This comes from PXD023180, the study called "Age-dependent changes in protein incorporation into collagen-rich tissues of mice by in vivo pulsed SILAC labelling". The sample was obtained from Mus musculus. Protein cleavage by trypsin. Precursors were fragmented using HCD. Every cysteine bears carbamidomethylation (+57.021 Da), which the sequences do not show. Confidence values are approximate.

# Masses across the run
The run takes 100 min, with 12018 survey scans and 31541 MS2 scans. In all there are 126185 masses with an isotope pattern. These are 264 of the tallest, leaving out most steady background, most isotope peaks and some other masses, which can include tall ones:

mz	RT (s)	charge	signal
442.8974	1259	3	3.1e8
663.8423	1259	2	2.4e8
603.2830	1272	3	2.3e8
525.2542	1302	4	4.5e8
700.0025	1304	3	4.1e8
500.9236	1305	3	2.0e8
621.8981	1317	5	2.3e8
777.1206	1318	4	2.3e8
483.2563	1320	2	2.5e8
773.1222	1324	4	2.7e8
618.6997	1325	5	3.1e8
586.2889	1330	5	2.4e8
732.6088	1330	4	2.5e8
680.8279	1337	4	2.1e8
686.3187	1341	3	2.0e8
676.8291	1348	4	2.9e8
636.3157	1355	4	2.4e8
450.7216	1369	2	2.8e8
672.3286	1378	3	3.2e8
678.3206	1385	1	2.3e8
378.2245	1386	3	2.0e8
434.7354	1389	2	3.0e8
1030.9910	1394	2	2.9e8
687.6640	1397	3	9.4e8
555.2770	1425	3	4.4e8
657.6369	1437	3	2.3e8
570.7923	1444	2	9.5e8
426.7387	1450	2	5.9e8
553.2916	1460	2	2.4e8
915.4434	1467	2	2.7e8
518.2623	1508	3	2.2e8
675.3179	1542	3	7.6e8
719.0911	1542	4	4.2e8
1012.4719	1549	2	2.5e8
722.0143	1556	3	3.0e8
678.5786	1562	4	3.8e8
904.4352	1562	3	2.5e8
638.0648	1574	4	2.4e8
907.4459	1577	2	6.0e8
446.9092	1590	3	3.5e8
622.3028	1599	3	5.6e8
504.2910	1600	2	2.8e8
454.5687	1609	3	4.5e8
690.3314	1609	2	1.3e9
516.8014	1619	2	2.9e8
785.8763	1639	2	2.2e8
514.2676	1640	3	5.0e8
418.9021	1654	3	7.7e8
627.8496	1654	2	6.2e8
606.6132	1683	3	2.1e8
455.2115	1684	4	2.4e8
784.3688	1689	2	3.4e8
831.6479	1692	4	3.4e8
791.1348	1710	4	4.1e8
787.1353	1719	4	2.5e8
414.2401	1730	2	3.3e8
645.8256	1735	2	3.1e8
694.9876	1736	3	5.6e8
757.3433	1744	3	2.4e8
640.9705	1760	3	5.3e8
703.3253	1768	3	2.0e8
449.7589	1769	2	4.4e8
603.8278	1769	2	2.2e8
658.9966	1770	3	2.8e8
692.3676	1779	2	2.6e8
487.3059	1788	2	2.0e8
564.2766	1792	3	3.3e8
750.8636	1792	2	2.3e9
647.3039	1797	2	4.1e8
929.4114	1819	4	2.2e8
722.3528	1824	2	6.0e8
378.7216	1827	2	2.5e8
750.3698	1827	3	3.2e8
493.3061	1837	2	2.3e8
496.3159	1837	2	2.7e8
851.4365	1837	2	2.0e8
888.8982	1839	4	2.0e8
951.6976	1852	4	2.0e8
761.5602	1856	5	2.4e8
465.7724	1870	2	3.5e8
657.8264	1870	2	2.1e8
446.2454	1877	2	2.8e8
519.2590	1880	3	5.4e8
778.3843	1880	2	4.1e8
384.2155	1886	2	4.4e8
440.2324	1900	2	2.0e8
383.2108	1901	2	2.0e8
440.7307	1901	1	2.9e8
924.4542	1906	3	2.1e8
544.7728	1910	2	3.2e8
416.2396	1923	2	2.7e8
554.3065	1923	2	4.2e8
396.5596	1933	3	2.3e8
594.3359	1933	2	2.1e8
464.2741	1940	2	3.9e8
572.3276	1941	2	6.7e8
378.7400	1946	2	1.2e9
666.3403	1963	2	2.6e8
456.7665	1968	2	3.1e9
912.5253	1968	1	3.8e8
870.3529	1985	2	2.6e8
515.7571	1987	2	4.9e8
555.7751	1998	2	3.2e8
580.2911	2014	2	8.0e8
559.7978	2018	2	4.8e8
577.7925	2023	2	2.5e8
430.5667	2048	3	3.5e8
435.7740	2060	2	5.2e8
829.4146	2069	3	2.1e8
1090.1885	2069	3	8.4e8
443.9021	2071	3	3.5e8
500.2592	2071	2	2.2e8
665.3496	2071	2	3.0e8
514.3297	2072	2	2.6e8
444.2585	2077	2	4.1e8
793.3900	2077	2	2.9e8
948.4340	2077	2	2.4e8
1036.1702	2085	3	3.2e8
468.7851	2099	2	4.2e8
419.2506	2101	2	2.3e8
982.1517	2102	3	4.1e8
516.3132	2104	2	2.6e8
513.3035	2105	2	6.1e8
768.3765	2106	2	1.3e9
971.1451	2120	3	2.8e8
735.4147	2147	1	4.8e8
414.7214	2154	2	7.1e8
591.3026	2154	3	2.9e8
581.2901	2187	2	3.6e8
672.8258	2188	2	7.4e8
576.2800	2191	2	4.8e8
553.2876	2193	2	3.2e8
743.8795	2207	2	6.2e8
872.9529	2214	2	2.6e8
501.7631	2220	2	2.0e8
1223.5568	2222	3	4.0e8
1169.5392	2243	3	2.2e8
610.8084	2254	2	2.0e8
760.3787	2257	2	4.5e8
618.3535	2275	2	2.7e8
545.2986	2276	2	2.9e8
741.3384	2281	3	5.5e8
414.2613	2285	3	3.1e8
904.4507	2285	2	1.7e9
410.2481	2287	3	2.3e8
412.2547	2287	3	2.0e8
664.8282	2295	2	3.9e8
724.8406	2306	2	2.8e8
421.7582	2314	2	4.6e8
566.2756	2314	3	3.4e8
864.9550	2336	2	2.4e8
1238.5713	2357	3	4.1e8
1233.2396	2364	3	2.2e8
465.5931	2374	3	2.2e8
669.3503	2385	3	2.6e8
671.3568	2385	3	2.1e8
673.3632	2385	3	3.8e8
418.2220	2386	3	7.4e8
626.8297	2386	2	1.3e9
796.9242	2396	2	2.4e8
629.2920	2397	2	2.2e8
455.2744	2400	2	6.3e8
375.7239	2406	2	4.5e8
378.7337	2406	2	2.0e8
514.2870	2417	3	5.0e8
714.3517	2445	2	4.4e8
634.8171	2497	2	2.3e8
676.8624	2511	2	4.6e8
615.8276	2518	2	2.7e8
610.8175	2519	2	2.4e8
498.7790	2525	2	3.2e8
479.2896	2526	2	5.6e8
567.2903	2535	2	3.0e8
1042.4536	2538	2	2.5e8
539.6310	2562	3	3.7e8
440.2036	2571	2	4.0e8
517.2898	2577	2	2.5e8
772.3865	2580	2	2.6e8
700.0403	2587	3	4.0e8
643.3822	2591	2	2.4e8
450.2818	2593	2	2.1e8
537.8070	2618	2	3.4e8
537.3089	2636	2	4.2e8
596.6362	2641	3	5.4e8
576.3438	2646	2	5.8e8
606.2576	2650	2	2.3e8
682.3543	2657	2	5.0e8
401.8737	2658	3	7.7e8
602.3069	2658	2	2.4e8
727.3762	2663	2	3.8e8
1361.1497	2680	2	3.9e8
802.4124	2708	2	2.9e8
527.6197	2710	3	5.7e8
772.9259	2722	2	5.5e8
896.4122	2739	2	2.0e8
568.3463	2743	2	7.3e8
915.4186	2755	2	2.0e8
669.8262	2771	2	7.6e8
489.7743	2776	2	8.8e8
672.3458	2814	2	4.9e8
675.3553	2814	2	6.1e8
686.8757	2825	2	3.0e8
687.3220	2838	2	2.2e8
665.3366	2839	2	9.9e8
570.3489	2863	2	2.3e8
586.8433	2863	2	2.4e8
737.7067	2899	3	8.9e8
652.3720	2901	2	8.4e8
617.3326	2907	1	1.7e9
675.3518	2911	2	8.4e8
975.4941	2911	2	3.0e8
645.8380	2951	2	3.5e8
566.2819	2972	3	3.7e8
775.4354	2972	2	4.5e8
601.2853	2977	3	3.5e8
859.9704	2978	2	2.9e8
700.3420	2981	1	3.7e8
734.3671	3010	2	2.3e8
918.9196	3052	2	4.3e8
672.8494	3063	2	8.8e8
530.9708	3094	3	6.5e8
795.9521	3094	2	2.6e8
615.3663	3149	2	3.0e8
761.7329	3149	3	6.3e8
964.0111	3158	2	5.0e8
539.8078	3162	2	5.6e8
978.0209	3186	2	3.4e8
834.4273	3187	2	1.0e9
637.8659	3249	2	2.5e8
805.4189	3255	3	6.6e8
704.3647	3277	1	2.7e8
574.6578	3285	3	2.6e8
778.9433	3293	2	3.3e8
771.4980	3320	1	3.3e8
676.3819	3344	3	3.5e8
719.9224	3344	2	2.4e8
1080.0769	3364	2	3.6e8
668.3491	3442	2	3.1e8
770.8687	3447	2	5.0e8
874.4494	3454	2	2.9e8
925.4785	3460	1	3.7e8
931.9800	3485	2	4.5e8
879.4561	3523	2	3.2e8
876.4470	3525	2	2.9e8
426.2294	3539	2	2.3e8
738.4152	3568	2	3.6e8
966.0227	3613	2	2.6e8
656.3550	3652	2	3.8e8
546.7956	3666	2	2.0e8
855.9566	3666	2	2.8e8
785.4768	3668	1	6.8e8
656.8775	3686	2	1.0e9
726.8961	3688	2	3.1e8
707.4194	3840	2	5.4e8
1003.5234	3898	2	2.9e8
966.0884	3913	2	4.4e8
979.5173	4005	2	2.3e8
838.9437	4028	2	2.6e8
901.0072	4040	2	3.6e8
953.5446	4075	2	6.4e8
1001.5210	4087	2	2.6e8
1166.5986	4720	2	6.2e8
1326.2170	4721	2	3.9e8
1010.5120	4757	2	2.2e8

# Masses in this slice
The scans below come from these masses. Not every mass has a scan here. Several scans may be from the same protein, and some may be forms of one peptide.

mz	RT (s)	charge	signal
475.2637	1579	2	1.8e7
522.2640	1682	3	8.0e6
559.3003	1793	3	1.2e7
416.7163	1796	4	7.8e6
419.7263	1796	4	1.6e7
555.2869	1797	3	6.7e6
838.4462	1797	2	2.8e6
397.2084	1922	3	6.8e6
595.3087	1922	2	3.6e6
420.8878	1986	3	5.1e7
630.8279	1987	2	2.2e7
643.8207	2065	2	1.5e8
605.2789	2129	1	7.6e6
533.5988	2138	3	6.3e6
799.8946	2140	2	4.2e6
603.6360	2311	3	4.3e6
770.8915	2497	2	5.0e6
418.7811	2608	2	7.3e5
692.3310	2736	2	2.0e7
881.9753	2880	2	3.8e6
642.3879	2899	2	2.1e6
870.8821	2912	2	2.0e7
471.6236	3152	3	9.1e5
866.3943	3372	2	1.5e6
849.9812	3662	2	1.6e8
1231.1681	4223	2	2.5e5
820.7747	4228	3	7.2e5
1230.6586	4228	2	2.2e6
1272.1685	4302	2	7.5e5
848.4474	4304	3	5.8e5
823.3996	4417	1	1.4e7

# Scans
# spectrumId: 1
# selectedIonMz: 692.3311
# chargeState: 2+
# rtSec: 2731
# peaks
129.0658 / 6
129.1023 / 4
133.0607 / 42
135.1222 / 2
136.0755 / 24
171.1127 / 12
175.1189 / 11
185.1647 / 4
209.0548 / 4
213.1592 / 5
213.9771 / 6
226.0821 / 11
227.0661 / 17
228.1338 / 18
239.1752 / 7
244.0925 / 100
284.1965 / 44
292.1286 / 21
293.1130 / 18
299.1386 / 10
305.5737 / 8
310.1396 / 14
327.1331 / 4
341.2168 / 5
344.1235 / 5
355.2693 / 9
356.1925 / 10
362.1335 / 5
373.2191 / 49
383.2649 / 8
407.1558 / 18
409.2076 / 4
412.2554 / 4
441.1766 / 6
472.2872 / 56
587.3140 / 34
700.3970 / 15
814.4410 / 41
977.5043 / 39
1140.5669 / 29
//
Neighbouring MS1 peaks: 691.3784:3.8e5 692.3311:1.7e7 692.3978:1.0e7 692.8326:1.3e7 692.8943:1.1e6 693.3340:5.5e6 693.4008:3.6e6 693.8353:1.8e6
Suggested sequence: DQYYNIDVPTR
Certainty: near certain, 99%
Next best: -
Protein: Proteoglycan 4 (Prg4, Q9JM99)
Peak labels: 136.0755 imm(Y), 175.1189 y1, 226.0821 b2-H2O, 227.0661 b2-NH3, 228.1338 int. NI, 244.0925 b2, 292.1286 int. QY, 299.1386 int. YY-CO, 327.1331 int. YY, 356.1925 y3-NH3, 373.2191 y3, 407.1558 b3, 441.1766 int. YYN, 472.2872 y4, 587.3140 y5, 700.3970 y6, 814.4410 y7, 977.5043 y8, 1140.5669 y9

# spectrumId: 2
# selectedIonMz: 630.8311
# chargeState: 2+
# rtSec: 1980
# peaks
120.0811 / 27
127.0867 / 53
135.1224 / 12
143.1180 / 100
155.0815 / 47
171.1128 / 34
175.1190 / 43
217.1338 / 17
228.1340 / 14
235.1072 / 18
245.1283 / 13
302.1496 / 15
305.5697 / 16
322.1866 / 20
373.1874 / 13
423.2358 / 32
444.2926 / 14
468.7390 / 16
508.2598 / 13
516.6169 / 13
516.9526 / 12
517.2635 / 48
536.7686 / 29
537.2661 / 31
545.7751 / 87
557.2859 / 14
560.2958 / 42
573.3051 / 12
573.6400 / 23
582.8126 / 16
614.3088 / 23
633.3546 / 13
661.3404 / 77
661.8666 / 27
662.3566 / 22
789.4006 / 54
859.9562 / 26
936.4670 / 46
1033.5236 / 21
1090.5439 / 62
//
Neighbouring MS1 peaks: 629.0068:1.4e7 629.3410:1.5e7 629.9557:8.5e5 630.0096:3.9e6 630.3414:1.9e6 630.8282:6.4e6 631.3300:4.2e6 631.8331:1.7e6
Suggested sequence: AVGPFQTHTFR
Certainty: near certain, 99%
Next best: -
Protein: Proteoglycan 4 (Prg4, Q9JM99)
Peak labels: 120.0811 imm(F), 127.0867 int. GP-CO, 143.1180 a2, 155.0815 int. GP, 171.1128 b2, 175.1190 y1, 217.1338 int. PF-CO, 228.1340 b3, 245.1283 int. PF, 302.1496 int. GPF, 322.1866 y2, 373.1874 int. PFQ, 423.2358 y3, 468.7390 y7++, 508.2598 y8-H2O++, 517.2635 y8++, 536.7686 y9-H2O++, 537.2661 y9-NH3++, 545.7751 y9++, 560.2958 y4, 661.3404 y5, 789.4006 y6, 936.4670 y7, 1033.5236 y8, 1090.5439 y9

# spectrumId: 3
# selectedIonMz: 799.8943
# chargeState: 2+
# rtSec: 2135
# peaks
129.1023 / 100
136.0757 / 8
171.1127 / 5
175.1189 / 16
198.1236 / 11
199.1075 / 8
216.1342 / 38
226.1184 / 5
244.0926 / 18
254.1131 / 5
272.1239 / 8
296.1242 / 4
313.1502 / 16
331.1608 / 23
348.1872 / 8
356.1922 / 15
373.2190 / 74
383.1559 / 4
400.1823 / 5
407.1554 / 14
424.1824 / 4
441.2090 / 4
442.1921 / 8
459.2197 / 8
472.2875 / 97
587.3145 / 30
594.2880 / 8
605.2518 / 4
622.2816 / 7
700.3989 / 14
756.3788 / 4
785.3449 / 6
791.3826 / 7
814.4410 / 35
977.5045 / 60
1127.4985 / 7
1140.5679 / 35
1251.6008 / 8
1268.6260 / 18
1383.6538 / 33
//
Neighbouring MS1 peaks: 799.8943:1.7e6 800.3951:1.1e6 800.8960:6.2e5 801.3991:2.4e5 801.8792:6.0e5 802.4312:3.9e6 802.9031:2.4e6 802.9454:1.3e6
Relative to scan 1, the neutral mass is about 215.13 Da heavier. The peaks in common include that scan's y1, y3, y4, y5, y6, y7, y8 and y9. Shifted by that mass: that scan's b2 to 459.2197 (b4 here), b3 to 622.2816 (b5 here).
Suggested sequence: SKDQYYNIDVPTR
Certainty: near certain, 99%
Next best: -
Protein: Proteoglycan 4 (Prg4, Q9JM99)
Peak labels: 136.0757 imm(Y), 175.1189 y1, 198.1236 b2-H2O, 199.1075 b2-NH3, 216.1342 b2, 244.0926 int. DQ, 313.1502 b3-H2O, 331.1608 b3, 356.1922 y3-NH3, 373.2190 y3, 407.1554 int. DQY, 441.2090 b4-H2O, 442.1921 b4-NH3, 459.2197 b4, 472.2875 y4, 587.3145 y5, 594.2880 a5, 605.2518 b5-NH3, 622.2816 b5, 700.3989 y6, 756.3788 y12++, 785.3449 b6, 791.3826 prec-NH3++, 814.4410 y7, 977.5045 y8, 1127.4985 b9, 1140.5679 y9, 1251.6008 y10-NH3, 1268.6260 y10, 1383.6538 y11

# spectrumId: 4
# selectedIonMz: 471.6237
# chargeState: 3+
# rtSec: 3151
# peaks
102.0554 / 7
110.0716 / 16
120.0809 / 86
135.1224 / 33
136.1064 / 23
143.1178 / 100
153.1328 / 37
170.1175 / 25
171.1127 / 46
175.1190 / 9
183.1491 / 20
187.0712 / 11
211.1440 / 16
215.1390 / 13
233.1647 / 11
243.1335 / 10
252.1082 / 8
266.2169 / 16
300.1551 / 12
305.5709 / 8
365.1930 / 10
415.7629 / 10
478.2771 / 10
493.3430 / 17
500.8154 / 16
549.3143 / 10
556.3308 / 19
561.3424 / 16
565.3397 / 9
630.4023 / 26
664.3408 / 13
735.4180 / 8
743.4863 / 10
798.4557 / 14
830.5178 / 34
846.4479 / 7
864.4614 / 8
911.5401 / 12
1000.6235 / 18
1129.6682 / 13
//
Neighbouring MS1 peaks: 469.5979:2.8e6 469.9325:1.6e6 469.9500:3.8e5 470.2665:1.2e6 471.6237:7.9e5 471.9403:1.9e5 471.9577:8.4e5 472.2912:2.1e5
Suggested sequence: LGIEGLSLHNILK[+6.0201]
Certainty: near certain, 99%
Next best: -
Protein: UDP-glucose:glycoprotein glucosyltransferase 1 (Uggt1, Q6P5E4)
Peak labels: 102.0554 imm(E), 110.0716 imm(H), 135.1224 y1-H2O, 136.1064 y1-NH3, 143.1178 a2, 153.1328 y1, 171.1127 b2, 187.0712 int. EG, 215.1390 int. IE-CO, 243.1335 int. IE, 252.1082 int. HN, 266.2169 y2, 300.1551 int. GIE, 365.1930 int. LHN, 415.7629 y7++, 478.2771 int. LHNI, 493.3430 y4, 500.8154 y9++, 556.3308 y10-H2O++, 565.3397 y10++, 630.4023 y5, 743.4863 y6, 830.5178 y7, 1000.6235 y9, 1129.6682 y10

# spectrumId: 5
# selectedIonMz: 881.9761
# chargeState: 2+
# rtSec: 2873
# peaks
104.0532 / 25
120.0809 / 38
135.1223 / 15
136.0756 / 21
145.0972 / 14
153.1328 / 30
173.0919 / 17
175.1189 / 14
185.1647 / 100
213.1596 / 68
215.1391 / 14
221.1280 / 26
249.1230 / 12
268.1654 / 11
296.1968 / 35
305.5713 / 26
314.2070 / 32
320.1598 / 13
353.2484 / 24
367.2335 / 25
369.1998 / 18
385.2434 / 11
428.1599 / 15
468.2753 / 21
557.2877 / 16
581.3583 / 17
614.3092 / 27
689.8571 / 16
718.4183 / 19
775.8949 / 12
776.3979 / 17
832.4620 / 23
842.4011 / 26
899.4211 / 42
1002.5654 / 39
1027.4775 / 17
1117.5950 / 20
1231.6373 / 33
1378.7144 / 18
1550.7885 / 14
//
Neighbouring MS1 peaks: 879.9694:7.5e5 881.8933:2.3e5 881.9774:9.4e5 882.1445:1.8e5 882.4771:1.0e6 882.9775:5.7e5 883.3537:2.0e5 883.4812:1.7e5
Suggested sequence: VITAFNDGLNHLDSLK[+6.0201]
Certainty: near certain, 99%
Next best: -
Protein: Beta-globin (Hbb-bs, A8DUK4)
Peak labels: 120.0809 imm(F), 135.1223 y1-H2O, 145.0972 int. TA-CO, 153.1328 y1, 173.0919 int. TA, 185.1647 a2, 213.1596 b2, 215.1391 int. IT, 296.1968 b3-H2O, 314.2070 b3, 320.1598 int. TAF, 353.2484 y3, 367.2335 b4-H2O, 385.2434 b4, 468.2753 y4, 581.3583 y5, 689.8571 y12++, 718.4183 y6, 775.8949 y14++, 776.3979 y14++ isotope, 832.4620 y7, 1002.5654 y9, 1117.5950 y10, 1231.6373 y11, 1378.7144 y12, 1550.7885 y14

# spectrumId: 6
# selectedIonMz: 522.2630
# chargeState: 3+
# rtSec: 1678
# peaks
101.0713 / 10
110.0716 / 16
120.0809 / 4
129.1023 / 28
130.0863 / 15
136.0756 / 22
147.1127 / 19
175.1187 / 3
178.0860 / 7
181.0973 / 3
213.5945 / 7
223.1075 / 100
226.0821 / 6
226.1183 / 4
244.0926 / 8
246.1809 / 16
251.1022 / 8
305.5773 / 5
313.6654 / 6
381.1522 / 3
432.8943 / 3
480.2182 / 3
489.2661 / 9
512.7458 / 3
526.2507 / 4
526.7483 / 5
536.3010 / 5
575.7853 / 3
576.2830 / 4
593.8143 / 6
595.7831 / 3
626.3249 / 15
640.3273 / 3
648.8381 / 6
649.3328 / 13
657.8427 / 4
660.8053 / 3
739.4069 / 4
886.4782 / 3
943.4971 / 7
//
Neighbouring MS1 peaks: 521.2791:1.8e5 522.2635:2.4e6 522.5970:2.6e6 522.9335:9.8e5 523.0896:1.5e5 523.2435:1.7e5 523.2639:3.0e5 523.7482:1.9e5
Suggested sequence: SYQDKGFLHNEVK
Certainty: near certain, 99%
Next best: -
Protein: Proteoglycan 4 (Prg4, Q9JM99)
Peak labels: 101.0713 imm(Q), 110.0716 imm(H), 120.0809 imm(F), 129.1023 y1-H2O, 130.0863 y1-NH3, 136.0756 imm(Y), 147.1127 y1, 223.1075 a2, 244.0926 int. QD, 246.1809 y2, 251.1022 b2, 313.6654 y5++, 381.1522 int. HNE, 480.2182 int. HNEV, 489.2661 y4, 536.3010 y9++, 593.8143 y10++, 595.7831 b10++, 626.3249 y5, 648.8381 y11-H2O++, 649.3328 y11-NH3++, 657.8427 y11++, 739.4069 y6, 886.4782 y7, 943.4971 y8

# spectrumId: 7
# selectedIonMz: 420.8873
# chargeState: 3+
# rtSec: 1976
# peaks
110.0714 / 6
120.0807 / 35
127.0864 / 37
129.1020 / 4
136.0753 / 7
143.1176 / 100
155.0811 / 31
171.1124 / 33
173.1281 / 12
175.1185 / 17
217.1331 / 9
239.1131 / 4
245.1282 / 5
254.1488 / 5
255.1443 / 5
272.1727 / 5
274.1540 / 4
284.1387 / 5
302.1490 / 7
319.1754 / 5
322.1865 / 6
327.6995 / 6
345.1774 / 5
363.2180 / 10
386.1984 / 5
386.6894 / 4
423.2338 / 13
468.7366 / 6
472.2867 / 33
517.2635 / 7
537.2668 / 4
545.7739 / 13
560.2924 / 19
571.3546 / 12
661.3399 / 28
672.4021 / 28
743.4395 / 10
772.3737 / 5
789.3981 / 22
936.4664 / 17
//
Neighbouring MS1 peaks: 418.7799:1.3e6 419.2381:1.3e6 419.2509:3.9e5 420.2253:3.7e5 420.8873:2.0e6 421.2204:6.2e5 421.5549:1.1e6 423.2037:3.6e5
Same neutral mass as scan 2, in a different charge state and at about the same time. The peaks in common include scan 2's y3, y4, y5, y6, y7, y7++, y8++ and y9++.
Suggested sequence: AVGPFQTHTFR
Certainty: near certain, 99%
Next best: -
Protein: Proteoglycan 4 (Prg4, Q9JM99)
Peak labels: 110.0714 imm(H), 120.0807 imm(F), 127.0864 int. GP-CO, 143.1176 a2, 155.0811 int. GP, 171.1124 b2, 175.1185 y1, 217.1331 int. PF-CO, 239.1131 int. TH, 245.1282 int. PF, 254.1488 int. VGP, 302.1490 int. GPF, 322.1865 y2, 345.1774 y8+++, 386.1984 y6-H2O++, 386.6894 y6-NH3++, 423.2338 y3, 468.7366 y7++, 517.2635 y8++, 545.7739 y9++, 560.2924 y4, 661.3399 y5, 772.3737 y6-NH3, 789.3981 y6, 936.4664 y7

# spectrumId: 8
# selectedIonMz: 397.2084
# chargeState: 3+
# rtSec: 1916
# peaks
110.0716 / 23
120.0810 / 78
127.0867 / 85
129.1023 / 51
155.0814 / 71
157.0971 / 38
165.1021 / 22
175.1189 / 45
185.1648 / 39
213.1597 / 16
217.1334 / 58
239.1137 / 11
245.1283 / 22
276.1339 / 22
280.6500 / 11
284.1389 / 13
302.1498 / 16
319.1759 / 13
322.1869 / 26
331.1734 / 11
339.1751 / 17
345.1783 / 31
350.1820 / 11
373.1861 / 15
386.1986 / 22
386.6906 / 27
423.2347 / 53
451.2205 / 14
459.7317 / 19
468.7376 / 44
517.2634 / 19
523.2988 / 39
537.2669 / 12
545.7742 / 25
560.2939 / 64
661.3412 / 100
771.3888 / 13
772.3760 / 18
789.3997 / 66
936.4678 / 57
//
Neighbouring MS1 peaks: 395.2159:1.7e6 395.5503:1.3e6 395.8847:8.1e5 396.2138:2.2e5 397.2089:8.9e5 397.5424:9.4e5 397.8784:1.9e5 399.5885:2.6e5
Relative to scan 7, the neutral mass is about 71.04 Da lighter. Recurring here: scan 7's y4, y5, y6, y7, y7++, y8++, y8+++ and y9++.
Suggested sequence: VGPFQTHTFR
Certainty: near certain, 99%
Next best: -
Protein: Proteoglycan 4 (Prg4, Q9JM99)
Peak labels: 110.0716 imm(H), 120.0810 imm(F), 127.0867 int. GP-CO, 129.1023 a2, 155.0814 int. GP, 157.0971 b2, 175.1189 y1, 217.1334 int. PF-CO, 239.1137 int. TH, 245.1283 int. PF, 276.1339 int. FQ, 280.6500 y4++, 302.1498 int. GPF, 322.1869 y2, 331.1734 y5++, 345.1783 y8+++, 373.1861 int. PFQ, 386.1986 y6-H2O++, 386.6906 y6-NH3++, 423.2347 y3, 459.7317 y7-H2O++, 468.7376 y7++, 517.2634 y8++, 537.2669 y9-NH3++, 545.7742 y9++, 560.2939 y4, 661.3412 y5, 771.3888 y6-H2O, 772.3760 y6-NH3, 789.3997 y6, 936.4678 y7

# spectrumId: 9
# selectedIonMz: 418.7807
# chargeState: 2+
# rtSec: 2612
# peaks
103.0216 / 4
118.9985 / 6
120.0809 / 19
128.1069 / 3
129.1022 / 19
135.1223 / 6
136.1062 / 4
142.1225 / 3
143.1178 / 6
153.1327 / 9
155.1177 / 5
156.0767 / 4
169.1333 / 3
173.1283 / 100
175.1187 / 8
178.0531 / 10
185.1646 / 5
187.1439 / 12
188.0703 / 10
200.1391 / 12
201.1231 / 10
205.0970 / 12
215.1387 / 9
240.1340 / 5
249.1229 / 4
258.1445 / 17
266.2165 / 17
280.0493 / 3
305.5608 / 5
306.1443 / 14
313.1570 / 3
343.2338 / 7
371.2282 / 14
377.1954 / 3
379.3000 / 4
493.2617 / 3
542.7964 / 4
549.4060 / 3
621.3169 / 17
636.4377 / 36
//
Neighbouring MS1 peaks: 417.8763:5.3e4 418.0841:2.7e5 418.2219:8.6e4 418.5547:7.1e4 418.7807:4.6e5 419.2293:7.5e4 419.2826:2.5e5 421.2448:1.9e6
Suggested sequence: SLSGLILK[+6.0201]
Certainty: near certain, 99%
Next best: -
Protein: Transportin-1 (Tnpo1, Q8BFY9) (or a close relative)
Peak labels: 135.1223 y1-H2O, 136.1062 y1-NH3, 153.1327 y1, 173.1283 a2, 201.1231 b2, 240.1340 int. LSG-H2O, 258.1445 int. LSG, 266.2165 y2, 371.2282 int. LSGL, 379.3000 y3, 549.4060 y5, 636.4377 y6

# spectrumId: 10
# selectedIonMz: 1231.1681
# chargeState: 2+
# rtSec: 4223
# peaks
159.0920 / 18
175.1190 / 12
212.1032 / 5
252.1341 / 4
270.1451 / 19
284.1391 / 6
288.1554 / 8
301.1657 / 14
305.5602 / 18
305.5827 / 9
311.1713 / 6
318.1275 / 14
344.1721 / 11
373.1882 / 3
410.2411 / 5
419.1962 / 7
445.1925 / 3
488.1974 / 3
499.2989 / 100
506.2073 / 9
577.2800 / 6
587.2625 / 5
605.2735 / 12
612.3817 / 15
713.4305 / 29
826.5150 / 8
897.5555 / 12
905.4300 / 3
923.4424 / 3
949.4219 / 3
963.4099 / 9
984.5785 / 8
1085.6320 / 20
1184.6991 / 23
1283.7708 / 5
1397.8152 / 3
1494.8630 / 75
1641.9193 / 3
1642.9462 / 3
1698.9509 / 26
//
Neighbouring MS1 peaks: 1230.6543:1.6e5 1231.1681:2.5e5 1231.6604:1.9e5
Suggested sequence: VSTMWRGFPNVVTSAITLPNIR with an M+2 precursor
Certainty: near certain, 99%
Next best: -
Protein: Proteoglycan 4 (Prg4, Q9JM99)
Peak labels: 159.0920 imm(W), 175.1190 y1, 212.1032 int. PN, 270.1451 b3-H2O, 288.1554 b3, 311.1713 int. PNV, 318.1275 int. MW, 410.2411 int. PNVV, 419.1962 b4, 499.2989 y4, 506.2073 int. STMW, 577.2800 a5, 587.2625 b5-H2O, 605.2735 b5, 612.3817 y5, 713.4305 y6, 826.5150 y7, 897.5555 y8, 984.5785 y9, 1085.6320 y10, 1184.6991 y11, 1283.7708 y12, 1397.8152 y13, 1494.8630 y14, 1641.9193 y15, 1642.9462 y15 isotope, 1698.9509 y16

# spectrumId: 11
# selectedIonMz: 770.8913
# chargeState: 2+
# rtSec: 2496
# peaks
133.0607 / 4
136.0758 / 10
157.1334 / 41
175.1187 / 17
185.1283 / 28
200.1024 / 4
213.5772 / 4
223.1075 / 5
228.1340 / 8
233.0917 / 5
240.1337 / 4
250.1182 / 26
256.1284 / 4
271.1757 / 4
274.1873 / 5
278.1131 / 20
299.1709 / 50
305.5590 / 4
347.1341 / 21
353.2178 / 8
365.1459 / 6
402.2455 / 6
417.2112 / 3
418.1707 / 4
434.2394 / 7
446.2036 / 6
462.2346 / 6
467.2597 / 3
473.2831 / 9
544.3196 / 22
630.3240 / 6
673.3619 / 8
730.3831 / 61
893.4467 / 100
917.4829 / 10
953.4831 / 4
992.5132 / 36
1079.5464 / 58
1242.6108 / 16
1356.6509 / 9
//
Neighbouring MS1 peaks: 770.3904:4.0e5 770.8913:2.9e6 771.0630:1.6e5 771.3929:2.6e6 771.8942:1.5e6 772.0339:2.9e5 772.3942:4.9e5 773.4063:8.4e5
Suggested sequence: AINYSVYGEAAQVR
Certainty: near certain, 99%
Next best: -
Protein: Proteoglycan 4 (Prg4, Q9JM99)
Peak labels: 136.0758 imm(Y), 157.1334 a2, 175.1187 y1, 185.1283 b2, 200.1024 int. AQ, 228.1340 int. IN, 250.1182 int. NY-CO, 271.1757 a3, 274.1873 y2, 278.1131 int. NY, 299.1709 b3, 347.1341 int. NYS-H2O, 365.1459 int. NYS, 402.2455 y3, 434.2394 a4, 462.2346 b4, 473.2831 y4, 544.3196 y5, 630.3240 b6-H2O, 673.3619 y6, 730.3831 y7, 893.4467 y8, 992.5132 y9, 1079.5464 y10, 1242.6108 y11, 1356.6509 y12

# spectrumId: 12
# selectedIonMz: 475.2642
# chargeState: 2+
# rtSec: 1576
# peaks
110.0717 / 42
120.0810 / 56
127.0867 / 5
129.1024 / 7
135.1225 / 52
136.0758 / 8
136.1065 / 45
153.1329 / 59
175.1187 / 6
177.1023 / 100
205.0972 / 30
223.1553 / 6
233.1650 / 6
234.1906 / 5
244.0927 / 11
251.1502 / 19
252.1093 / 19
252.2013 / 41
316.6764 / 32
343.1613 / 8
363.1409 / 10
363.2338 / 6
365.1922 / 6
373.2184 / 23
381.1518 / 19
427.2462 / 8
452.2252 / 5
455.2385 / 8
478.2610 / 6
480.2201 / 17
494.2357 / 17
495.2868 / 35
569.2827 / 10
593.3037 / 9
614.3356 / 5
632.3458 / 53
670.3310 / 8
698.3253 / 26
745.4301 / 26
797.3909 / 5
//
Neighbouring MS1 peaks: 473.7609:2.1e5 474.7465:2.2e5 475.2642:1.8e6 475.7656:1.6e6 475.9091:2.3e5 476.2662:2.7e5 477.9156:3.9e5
Suggested sequence: GFLHNEVK[+6.0201]
Certainty: near certain, 99%
Next best: -
Protein: Proteoglycan 4 (Prg4, Q9JM99)
Peak labels: 110.0717 imm(H), 120.0810 imm(F), 135.1225 y1-H2O, 136.1065 y1-NH3, 153.1329 y1, 177.1023 a2, 205.0972 b2, 223.1553 int. LH-CO, 234.1906 y2-H2O, 244.0927 int. NE, 251.1502 int. LH, 252.1093 int. HN, 252.2013 y2, 316.6764 y5++, 343.1613 int. NEV, 363.1409 int. HNE-H2O, 363.2338 y3-H2O, 365.1922 int. LHN, 373.2184 y6++, 381.1518 int. HNE, 427.2462 a4, 455.2385 b4, 478.2610 y4-NH3, 480.2201 int. HNEV, 494.2357 int. LHNE, 495.2868 y4, 569.2827 b5, 614.3356 y5-H2O, 632.3458 y5, 670.3310 a6, 698.3253 b6, 745.4301 y6, 797.3909 b7

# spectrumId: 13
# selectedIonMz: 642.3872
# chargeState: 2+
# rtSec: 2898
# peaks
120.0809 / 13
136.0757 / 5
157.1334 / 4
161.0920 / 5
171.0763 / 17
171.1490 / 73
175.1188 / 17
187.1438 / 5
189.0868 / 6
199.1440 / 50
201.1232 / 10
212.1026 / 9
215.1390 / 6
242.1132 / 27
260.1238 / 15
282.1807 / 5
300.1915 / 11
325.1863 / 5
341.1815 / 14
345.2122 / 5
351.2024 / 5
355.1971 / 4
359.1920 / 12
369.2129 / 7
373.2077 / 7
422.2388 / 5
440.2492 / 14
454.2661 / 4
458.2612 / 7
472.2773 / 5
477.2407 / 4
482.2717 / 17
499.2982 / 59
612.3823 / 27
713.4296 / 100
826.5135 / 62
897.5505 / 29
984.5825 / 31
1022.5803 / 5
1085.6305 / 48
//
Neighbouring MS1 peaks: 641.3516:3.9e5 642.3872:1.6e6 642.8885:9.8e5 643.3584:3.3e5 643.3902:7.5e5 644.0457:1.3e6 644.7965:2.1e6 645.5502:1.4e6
Suggested sequence: VVTSAITLPNIR
Certainty: near certain, 99%
Next best: -
Protein: Proteoglycan 4 (Prg4, Q9JM99)
Peak labels: 161.0920 int. TS-CO, 171.0763 int. TS-H2O, 171.1490 a2, 175.1188 y1, 187.1438 int. IT-CO, 189.0868 int. TS, 199.1440 b2, 201.1232 int. VT, 212.1026 int. PN, 215.1390 int. IT, 242.1132 int. TSA-H2O, 260.1238 int. TSA, 282.1807 b3-H2O, 300.1915 b3, 325.1863 int. LPN, 359.1920 int. VTSA, 369.2129 b4-H2O, 373.2077 int. TSAI, 440.2492 b5-H2O, 458.2612 b5, 482.2717 y4-NH3, 499.2982 y4, 612.3823 y5, 713.4296 y6, 826.5135 y7, 897.5505 y8, 984.5825 y9, 1085.6305 y10

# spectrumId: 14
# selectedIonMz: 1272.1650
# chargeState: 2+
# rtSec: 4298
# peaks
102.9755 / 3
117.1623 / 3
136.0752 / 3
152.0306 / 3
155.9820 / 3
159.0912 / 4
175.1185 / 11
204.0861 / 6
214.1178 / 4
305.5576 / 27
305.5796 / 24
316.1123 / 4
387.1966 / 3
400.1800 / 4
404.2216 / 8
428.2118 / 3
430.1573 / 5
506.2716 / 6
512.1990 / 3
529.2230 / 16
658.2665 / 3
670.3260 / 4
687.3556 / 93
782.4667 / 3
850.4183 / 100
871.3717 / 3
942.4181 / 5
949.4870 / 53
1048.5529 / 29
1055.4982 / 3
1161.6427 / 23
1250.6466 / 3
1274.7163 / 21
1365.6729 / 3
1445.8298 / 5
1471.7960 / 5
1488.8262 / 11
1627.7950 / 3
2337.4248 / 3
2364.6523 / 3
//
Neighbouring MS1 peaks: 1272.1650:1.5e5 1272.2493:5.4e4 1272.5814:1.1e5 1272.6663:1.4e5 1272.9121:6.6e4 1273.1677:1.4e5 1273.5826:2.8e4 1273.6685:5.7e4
Suggested sequence: VNADEVGGEALGR[+0.9840]LLVVYPWTQR
Certainty: near certain, 98%
Next best: -
Protein: Beta-globin (Hbb-bs, A8DUK4)
Peak labels: 136.0752 imm(Y), 159.0912 imm(W), 175.1185 y1, 214.1178 b2, 316.1123 int. ADE, 387.1966 y3-NH3, 400.1800 b4, 404.2216 y3, 430.1573 int. NADE, 512.1990 b5-NH3, 529.2230 b5, 670.3260 y5-NH3, 687.3556 y5, 850.4183 y6, 871.3717 b9, 942.4181 b10, 949.4870 y7, 1048.5529 y8, 1055.4982 b11, 1161.6427 y9, 1274.7163 y10, 1365.6729 b14-NH3, 1471.7960 y12-NH3, 1488.8262 y12

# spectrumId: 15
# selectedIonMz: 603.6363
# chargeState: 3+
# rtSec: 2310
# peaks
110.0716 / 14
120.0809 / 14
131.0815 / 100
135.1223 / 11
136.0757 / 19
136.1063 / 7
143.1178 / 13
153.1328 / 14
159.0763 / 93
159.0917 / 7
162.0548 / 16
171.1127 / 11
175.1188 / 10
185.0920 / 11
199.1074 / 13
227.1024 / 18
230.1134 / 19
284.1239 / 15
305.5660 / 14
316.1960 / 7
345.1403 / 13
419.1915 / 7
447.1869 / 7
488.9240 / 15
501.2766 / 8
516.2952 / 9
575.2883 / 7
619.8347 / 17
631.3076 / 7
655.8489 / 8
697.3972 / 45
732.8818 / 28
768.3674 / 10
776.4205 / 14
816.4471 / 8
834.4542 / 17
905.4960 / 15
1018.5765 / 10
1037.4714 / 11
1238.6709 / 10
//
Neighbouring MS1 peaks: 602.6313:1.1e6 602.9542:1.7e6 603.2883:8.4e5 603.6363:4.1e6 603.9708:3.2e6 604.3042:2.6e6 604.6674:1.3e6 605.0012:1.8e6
Suggested sequence: SAADPEGYLAHPVNAYK[+6.0201]
Certainty: near certain, 99%
Next best: -
Protein: Prolyl 4-hydroxylase subunit alpha-2 (P4ha2, Q60716)
Peak labels: 110.0716 imm(H), 131.0815 a2, 135.1223 y1-H2O, 136.0757 imm(Y), 136.1063 y1-NH3, 153.1328 y1, 159.0763 b2, 199.1074 int. PE-CO, 227.1024 int. PE, 230.1134 b3, 284.1239 int. ADP, 316.1960 y2, 345.1403 b4, 447.1869 int. PEGY, 501.2766 y4, 619.8347 y11++, 631.3076 int. PEGYLA, 697.3972 y6, 732.8818 y13++, 834.4542 y7, 905.4960 y8, 1018.5765 y9, 1238.6709 y11

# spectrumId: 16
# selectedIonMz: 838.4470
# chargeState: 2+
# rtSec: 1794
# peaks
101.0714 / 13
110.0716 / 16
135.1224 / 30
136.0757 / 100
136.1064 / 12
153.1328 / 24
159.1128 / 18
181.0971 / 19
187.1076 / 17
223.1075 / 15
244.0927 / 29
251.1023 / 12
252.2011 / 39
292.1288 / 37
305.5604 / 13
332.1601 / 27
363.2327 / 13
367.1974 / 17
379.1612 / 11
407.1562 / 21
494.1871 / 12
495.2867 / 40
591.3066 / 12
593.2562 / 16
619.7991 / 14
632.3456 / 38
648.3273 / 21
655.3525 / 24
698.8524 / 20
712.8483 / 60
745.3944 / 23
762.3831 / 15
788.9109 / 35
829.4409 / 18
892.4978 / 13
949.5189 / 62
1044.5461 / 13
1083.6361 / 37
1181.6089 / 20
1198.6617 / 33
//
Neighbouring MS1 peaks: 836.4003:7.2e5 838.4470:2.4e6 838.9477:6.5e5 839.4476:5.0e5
Against scan 12, the neutral mass is about 726.37 Da heavier. Shared peaks include scan 12's y1, y2, y4 and y5. Shifted by that mass: scan 12's b4 to 1181.6089 (b10 here).
Suggested sequence: VSYQDK[+6.0201]GFLHNEVK[+6.0201]
Certainty: near certain, 99%
Next best: -
Protein: Proteoglycan 4 (Prg4, Q9JM99)
Peak labels: 101.0714 imm(Q), 110.0716 imm(H), 135.1224 y1-H2O, 136.0757 imm(Y), 136.1064 y1-NH3, 153.1328 y1, 159.1128 a2, 187.1076 b2, 223.1075 int. SY-CO, 244.0927 int. QD, 251.1023 int. SY, 252.2011 y2, 292.1288 int. YQ, 332.1601 b3-H2O, 363.2327 y3-H2O, 379.1612 int. SYQ, 407.1562 int. YQD, 494.1871 int. SYQD, 495.2867 y4, 591.3066 b10++, 593.2562 b5, 632.3456 y5, 648.3273 b11++, 655.3525 y11-NH3++, 712.8483 b12++, 745.3944 y12++, 762.3831 b13++, 788.9109 y13++, 829.4409 prec-H2O++, 892.4978 y7, 949.5189 y8, 1044.5461 b9, 1083.6361 y9, 1181.6089 b10, 1198.6617 y10

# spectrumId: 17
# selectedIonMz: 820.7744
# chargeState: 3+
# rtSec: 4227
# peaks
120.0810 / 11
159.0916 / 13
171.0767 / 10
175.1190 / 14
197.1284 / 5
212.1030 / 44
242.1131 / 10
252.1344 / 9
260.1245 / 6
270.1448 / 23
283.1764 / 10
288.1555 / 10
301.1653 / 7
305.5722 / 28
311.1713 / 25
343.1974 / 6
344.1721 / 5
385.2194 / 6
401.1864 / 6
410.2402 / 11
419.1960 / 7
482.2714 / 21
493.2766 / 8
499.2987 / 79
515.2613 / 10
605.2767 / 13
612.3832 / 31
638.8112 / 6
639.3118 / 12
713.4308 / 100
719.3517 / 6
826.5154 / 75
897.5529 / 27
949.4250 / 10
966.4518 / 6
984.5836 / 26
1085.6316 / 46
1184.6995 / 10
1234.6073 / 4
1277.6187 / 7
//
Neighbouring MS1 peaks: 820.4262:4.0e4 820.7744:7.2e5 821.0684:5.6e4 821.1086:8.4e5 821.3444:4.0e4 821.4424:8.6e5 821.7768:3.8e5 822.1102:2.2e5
Compared with scan 13, the neutral mass is about 1176.54 Da heavier. Recurring here: scan 13's y1, y4, y5, y6, y7, y8, y9 and y10.
Suggested sequence: VSTMWR[+0.9840]GFPNVVTSAITLPNIR
Certainty: very likely, 90%
Next best: -
Protein: Proteoglycan 4 (Prg4, Q9JM99)
Peak labels: 120.0810 imm(F), 159.0916 imm(W), 175.1190 y1, 212.1030 int. PN, 242.1131 int. TSA-H2O, 260.1245 int. TSA, 270.1448 b3-H2O, 288.1555 b3, 311.1713 int. PNV, 344.1721 int. WR[+0.9840], 385.2194 y3-NH3, 401.1864 b4-H2O, 410.2402 int. PNVV, 419.1960 b4, 482.2714 y4-NH3, 499.2987 y4, 605.2767 b5, 612.3832 y5, 638.8112 b11++, 713.4308 y6, 826.5154 y7, 897.5529 y8, 949.4250 b8-NH3, 966.4518 b8, 984.5836 y9, 1085.6316 y10, 1184.6995 y11

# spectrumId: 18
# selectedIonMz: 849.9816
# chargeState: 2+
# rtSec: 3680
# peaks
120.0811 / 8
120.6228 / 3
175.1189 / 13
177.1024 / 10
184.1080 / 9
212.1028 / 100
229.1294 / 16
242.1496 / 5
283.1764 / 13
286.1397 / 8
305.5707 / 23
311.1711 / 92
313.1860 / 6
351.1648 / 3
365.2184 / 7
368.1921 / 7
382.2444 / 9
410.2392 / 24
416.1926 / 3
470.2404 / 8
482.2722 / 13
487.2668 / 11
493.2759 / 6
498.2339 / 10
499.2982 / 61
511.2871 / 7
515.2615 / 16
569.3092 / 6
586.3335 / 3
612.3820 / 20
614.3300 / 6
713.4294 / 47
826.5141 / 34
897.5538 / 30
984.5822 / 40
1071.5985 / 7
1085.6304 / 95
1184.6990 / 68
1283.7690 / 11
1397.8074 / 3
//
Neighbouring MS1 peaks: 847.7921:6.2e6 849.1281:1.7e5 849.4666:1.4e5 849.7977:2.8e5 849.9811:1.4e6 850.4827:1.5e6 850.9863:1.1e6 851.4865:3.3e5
Compared with scan 13, this peptide measures about 415.19 Da heavier. The peaks in common include scan 13's y1, y4, y5, y6, y7, y8, y9 and y10. Shifted by that mass: that scan's b2 to 614.3300 (b6 here).
Suggested sequence: GFPNVVTSAITLPNIR
Certainty: near certain, 99%
Next best: -
Protein: Proteoglycan 4 (Prg4, Q9JM99)
Peak labels: 120.0811 imm(F), 175.1189 y1, 177.1024 a2, 184.1080 int. PN-CO, 212.1028 int. PN, 311.1711 int. PNV, 313.1860 int. NVV, 410.2392 int. PNVV, 416.1926 b4, 482.2722 y4-NH3, 487.2668 a5, 498.2339 b5-NH3, 499.2982 y4, 511.2871 int. PNVVT, 515.2615 b5, 586.3335 a6, 612.3820 y5, 614.3300 b6, 713.4294 y6, 826.5141 y7, 897.5538 y8, 984.5822 y9, 1085.6304 y10, 1184.6990 y11, 1283.7690 y12, 1397.8074 y13

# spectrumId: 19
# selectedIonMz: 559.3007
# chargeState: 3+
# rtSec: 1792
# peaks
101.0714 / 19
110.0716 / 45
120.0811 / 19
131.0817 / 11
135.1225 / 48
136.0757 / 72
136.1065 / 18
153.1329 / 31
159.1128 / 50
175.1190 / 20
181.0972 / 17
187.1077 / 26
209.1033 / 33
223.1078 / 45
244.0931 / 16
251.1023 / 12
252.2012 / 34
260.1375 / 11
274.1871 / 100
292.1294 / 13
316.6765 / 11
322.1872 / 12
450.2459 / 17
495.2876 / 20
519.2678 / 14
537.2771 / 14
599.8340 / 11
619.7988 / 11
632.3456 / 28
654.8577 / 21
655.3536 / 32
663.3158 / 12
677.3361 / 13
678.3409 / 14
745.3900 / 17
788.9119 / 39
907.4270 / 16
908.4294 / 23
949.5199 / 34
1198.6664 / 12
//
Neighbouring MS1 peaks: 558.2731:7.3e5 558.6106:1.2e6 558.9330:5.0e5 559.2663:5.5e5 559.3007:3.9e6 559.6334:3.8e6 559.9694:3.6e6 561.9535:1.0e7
The same neutral mass as scan 16, at another charge and at about the same time. Recurring here: that scan's y1, y2, y4, y5, y8, y10, y12++ and y13++.
Suggested sequence: VSYQDK[+6.0201]GFLHNEVK[+6.0201]
Certainty: near certain, 99%
Next best: -
Protein: Proteoglycan 4 (Prg4, Q9JM99)
Peak labels: 101.0714 imm(Q), 110.0716 imm(H), 120.0811 imm(F), 135.1225 y1-H2O, 136.0757 imm(Y), 136.1065 y1-NH3, 153.1329 y1, 159.1128 a2, 187.1077 b2, 223.1078 int. SY-CO, 244.0931 int. QD, 251.1023 int. SY, 252.2012 y2, 292.1294 int. YQ, 316.6765 y5++, 495.2876 y4, 599.8340 y10++, 632.3456 y5, 654.8577 y11-H2O++, 655.3536 y11-NH3++, 745.3900 y12++, 788.9119 y13++, 949.5199 y8, 1198.6664 y10

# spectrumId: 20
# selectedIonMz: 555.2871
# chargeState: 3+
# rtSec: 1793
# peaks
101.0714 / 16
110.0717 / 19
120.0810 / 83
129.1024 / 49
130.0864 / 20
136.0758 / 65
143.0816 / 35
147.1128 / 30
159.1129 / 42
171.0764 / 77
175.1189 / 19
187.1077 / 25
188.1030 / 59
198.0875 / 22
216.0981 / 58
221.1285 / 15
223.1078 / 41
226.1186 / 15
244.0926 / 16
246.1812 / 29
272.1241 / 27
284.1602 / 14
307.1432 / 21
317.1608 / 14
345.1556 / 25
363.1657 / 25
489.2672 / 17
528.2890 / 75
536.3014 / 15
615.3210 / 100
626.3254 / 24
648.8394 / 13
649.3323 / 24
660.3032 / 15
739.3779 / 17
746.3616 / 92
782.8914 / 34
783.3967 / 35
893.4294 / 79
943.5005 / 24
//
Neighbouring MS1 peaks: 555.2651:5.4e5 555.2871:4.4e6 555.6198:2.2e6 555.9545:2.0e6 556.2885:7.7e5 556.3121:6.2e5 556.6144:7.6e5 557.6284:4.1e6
Compared with scan 16, this peptide measures about 12.04 Da lighter. Recurring here: scan 16's b2. Shifted by that mass, divided by the ion's charge: that scan's y12++ to 739.3779, y13++ to 782.8914.
Suggested sequence: VSYQDKGFLHNEVK
Certainty: near certain, 99%
Next best: -
Protein: Proteoglycan 4 (Prg4, Q9JM99)
Peak labels: 101.0714 imm(Q), 110.0717 imm(H), 120.0810 imm(F), 129.1024 y1-H2O, 130.0864 y1-NH3, 136.0758 imm(Y), 147.1128 y1, 159.1129 a2, 187.1077 b2, 246.1812 y2, 489.2672 y4, 536.3014 y9++, 626.3254 y5, 648.8394 y11-H2O++, 649.3323 y11-NH3++, 739.3779 y12++, 782.8914 y13++, 783.3967 y13++ isotope, 943.5005 y8

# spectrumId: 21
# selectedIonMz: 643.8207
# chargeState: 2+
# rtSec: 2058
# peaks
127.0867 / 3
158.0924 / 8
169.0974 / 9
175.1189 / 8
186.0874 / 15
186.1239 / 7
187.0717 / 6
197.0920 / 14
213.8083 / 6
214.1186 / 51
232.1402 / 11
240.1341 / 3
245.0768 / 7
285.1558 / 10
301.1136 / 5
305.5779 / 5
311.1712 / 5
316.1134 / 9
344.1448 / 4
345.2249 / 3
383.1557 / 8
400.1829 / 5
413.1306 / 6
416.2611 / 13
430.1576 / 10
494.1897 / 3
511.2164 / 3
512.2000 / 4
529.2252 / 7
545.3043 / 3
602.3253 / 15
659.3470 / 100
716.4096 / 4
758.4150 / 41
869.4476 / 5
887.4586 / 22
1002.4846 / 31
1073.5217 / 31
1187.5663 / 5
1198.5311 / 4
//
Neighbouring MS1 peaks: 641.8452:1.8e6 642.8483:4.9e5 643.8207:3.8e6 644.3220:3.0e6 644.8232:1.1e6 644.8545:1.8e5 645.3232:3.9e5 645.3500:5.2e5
Relative to scan 14, this peptide measures about 1256.69 Da lighter. Shared peaks include scan 14's b2, b4, b5 and y1. Shifted by that mass: scan 14's y12 to 232.1402 (y2 here).
Suggested sequence: VNADEVGGEALGR
Certainty: near certain, 99%
Next best: -
Protein: Beta-globin (Hbb-bs, A8DUK4)
Peak labels: 158.0924 y1-NH3, 175.1189 y1, 186.0874 int. NA, 186.1239 a2, 187.0717 int. AD, 197.0920 b2-NH3, 214.1186 b2, 232.1402 y2, 245.0768 int. DE, 285.1558 b3, 301.1136 int. NAD, 316.1134 int. ADE, 344.1448 int. DEV, 345.2249 y3, 383.1557 b4-NH3, 400.1829 b4, 416.2611 y4, 430.1576 int. NADE, 511.2164 b5-H2O, 512.2000 b5-NH3, 529.2252 b5, 545.3043 y5, 602.3253 y6, 659.3470 y7, 758.4150 y8, 869.4476 y9-H2O, 887.4586 y9, 1002.4846 y10, 1073.5217 y11, 1187.5663 y12

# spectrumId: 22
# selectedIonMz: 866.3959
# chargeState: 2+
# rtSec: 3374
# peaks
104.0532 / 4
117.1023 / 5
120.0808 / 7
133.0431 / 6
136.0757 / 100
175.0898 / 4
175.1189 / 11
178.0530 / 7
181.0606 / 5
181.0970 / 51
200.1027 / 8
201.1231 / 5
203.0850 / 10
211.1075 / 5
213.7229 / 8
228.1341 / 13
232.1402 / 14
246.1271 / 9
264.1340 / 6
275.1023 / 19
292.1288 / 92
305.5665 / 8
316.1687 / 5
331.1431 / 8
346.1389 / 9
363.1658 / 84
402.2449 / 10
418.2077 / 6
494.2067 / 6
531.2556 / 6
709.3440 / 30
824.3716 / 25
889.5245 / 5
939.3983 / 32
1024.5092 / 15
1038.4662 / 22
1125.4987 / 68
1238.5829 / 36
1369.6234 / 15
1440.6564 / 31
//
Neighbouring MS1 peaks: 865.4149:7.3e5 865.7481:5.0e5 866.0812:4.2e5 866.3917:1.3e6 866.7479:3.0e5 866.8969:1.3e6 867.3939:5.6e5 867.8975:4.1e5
Suggested sequence: YQAMLSVDDCFGLGR
Certainty: near certain, 99%
Next best: -
Protein: Prolyl 4-hydroxylase subunit alpha-2 (P4ha2, Q60716)
Peak labels: 104.0532 imm(M), 120.0808 imm(F), 133.0431 imm(C(cam)), 136.0757 imm(Y), 175.0898 int. AM-CO, 175.1189 y1, 200.1027 int. QA, 201.1231 int. LS, 203.0850 int. AM, 228.1341 int. GLG, 232.1402 y2, 264.1340 a2, 275.1023 b2-NH3, 292.1288 b2, 316.1687 int. AML, 331.1431 int. QAM, 346.1389 b3-NH3, 363.1658 b3, 402.2449 y4, 494.2067 b4, 709.3440 y6, 824.3716 y7, 939.3983 y8, 1038.4662 y9, 1125.4987 y10, 1238.5829 y11, 1369.6234 y12, 1440.6564 y13

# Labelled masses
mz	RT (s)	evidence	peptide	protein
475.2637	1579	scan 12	GFLHNEVK[+6.0201]	Prg4
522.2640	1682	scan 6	SYQDKGFLHNEVK	Prg4
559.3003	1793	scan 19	VSYQDK[+6.0201]GFLHNEVK[+6.0201]	Prg4
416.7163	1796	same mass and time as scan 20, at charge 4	VSYQDKGFLHNEVK	Prg4
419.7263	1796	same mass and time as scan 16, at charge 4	VSYQDK[+6.0201]GFLHNEVK[+6.0201]	Prg4
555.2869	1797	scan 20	VSYQDKGFLHNEVK	Prg4
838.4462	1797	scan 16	VSYQDK[+6.0201]GFLHNEVK[+6.0201]	Prg4
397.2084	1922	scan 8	VGPFQTHTFR	Prg4
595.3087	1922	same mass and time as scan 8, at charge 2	VGPFQTHTFR	Prg4
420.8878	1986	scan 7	AVGPFQTHTFR	Prg4
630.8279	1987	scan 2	AVGPFQTHTFR	Prg4
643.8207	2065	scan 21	VNADEVGGEALGR	Hbb-bs
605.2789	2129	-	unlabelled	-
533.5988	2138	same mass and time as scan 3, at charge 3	SKDQYYNIDVPTR	Prg4
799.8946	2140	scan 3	SKDQYYNIDVPTR	Prg4
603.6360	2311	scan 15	SAADPEGYLAHPVNAYK[+6.0201]	P4ha2
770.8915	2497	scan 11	AINYSVYGEAAQVR	Prg4
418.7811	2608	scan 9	SLSGLILK[+6.0201]	Tnpo1 (or a close relative)
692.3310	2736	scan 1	DQYYNIDVPTR	Prg4
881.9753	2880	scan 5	VITAFNDGLNHLDSLK[+6.0201]	Hbb-bs
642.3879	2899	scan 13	VVTSAITLPNIR	Prg4
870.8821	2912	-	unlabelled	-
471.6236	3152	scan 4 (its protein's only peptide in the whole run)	LGIEGLSLHNILK[+6.0201]	Uggt1 (rests on one peptide)
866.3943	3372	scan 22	YQAMLSVDDCFGLGR	P4ha2
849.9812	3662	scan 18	GFPNVVTSAITLPNIR	Prg4
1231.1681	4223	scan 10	VSTMWRGFPNVVTSAITLPNIR with an M+2 precursor	Prg4
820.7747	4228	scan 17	VSTMWR[+0.9840]GFPNVVTSAITLPNIR	Prg4
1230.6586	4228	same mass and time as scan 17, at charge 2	VSTMWR[+0.9840]GFPNVVTSAITLPNIR	Prg4
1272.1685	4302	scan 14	VNADEVGGEALGR[+0.9840]LLVVYPWTQR	Hbb-bs
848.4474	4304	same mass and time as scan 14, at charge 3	VNADEVGGEALGR[+0.9840]LLVVYPWTQR	Hbb-bs
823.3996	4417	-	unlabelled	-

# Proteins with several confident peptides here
- Scans 1, 2, 3, 6, 7, 8, 10, 11, 12, 13, 16, 17, 18, 19 and 20: 11 peptides of Proteoglycan 4 (Prg4, Q9JM99). These scans cover residues 936-949, 956-966, 975-1010 and 1021-1033 of its 1054 residues.
- Scans 5, 14 and 21: 3 peptides of Beta-globin (Hbb-bs, A8DUK4). These scans cover residues 19-41 and 68-83 of its 147 residues.
- Scans 15 and 22: 2 peptides of Prolyl 4-hydroxylase subunit alpha-2 (P4ha2, Q60716). These scans cover residues 74-90 and 162-176 of its 537 residues.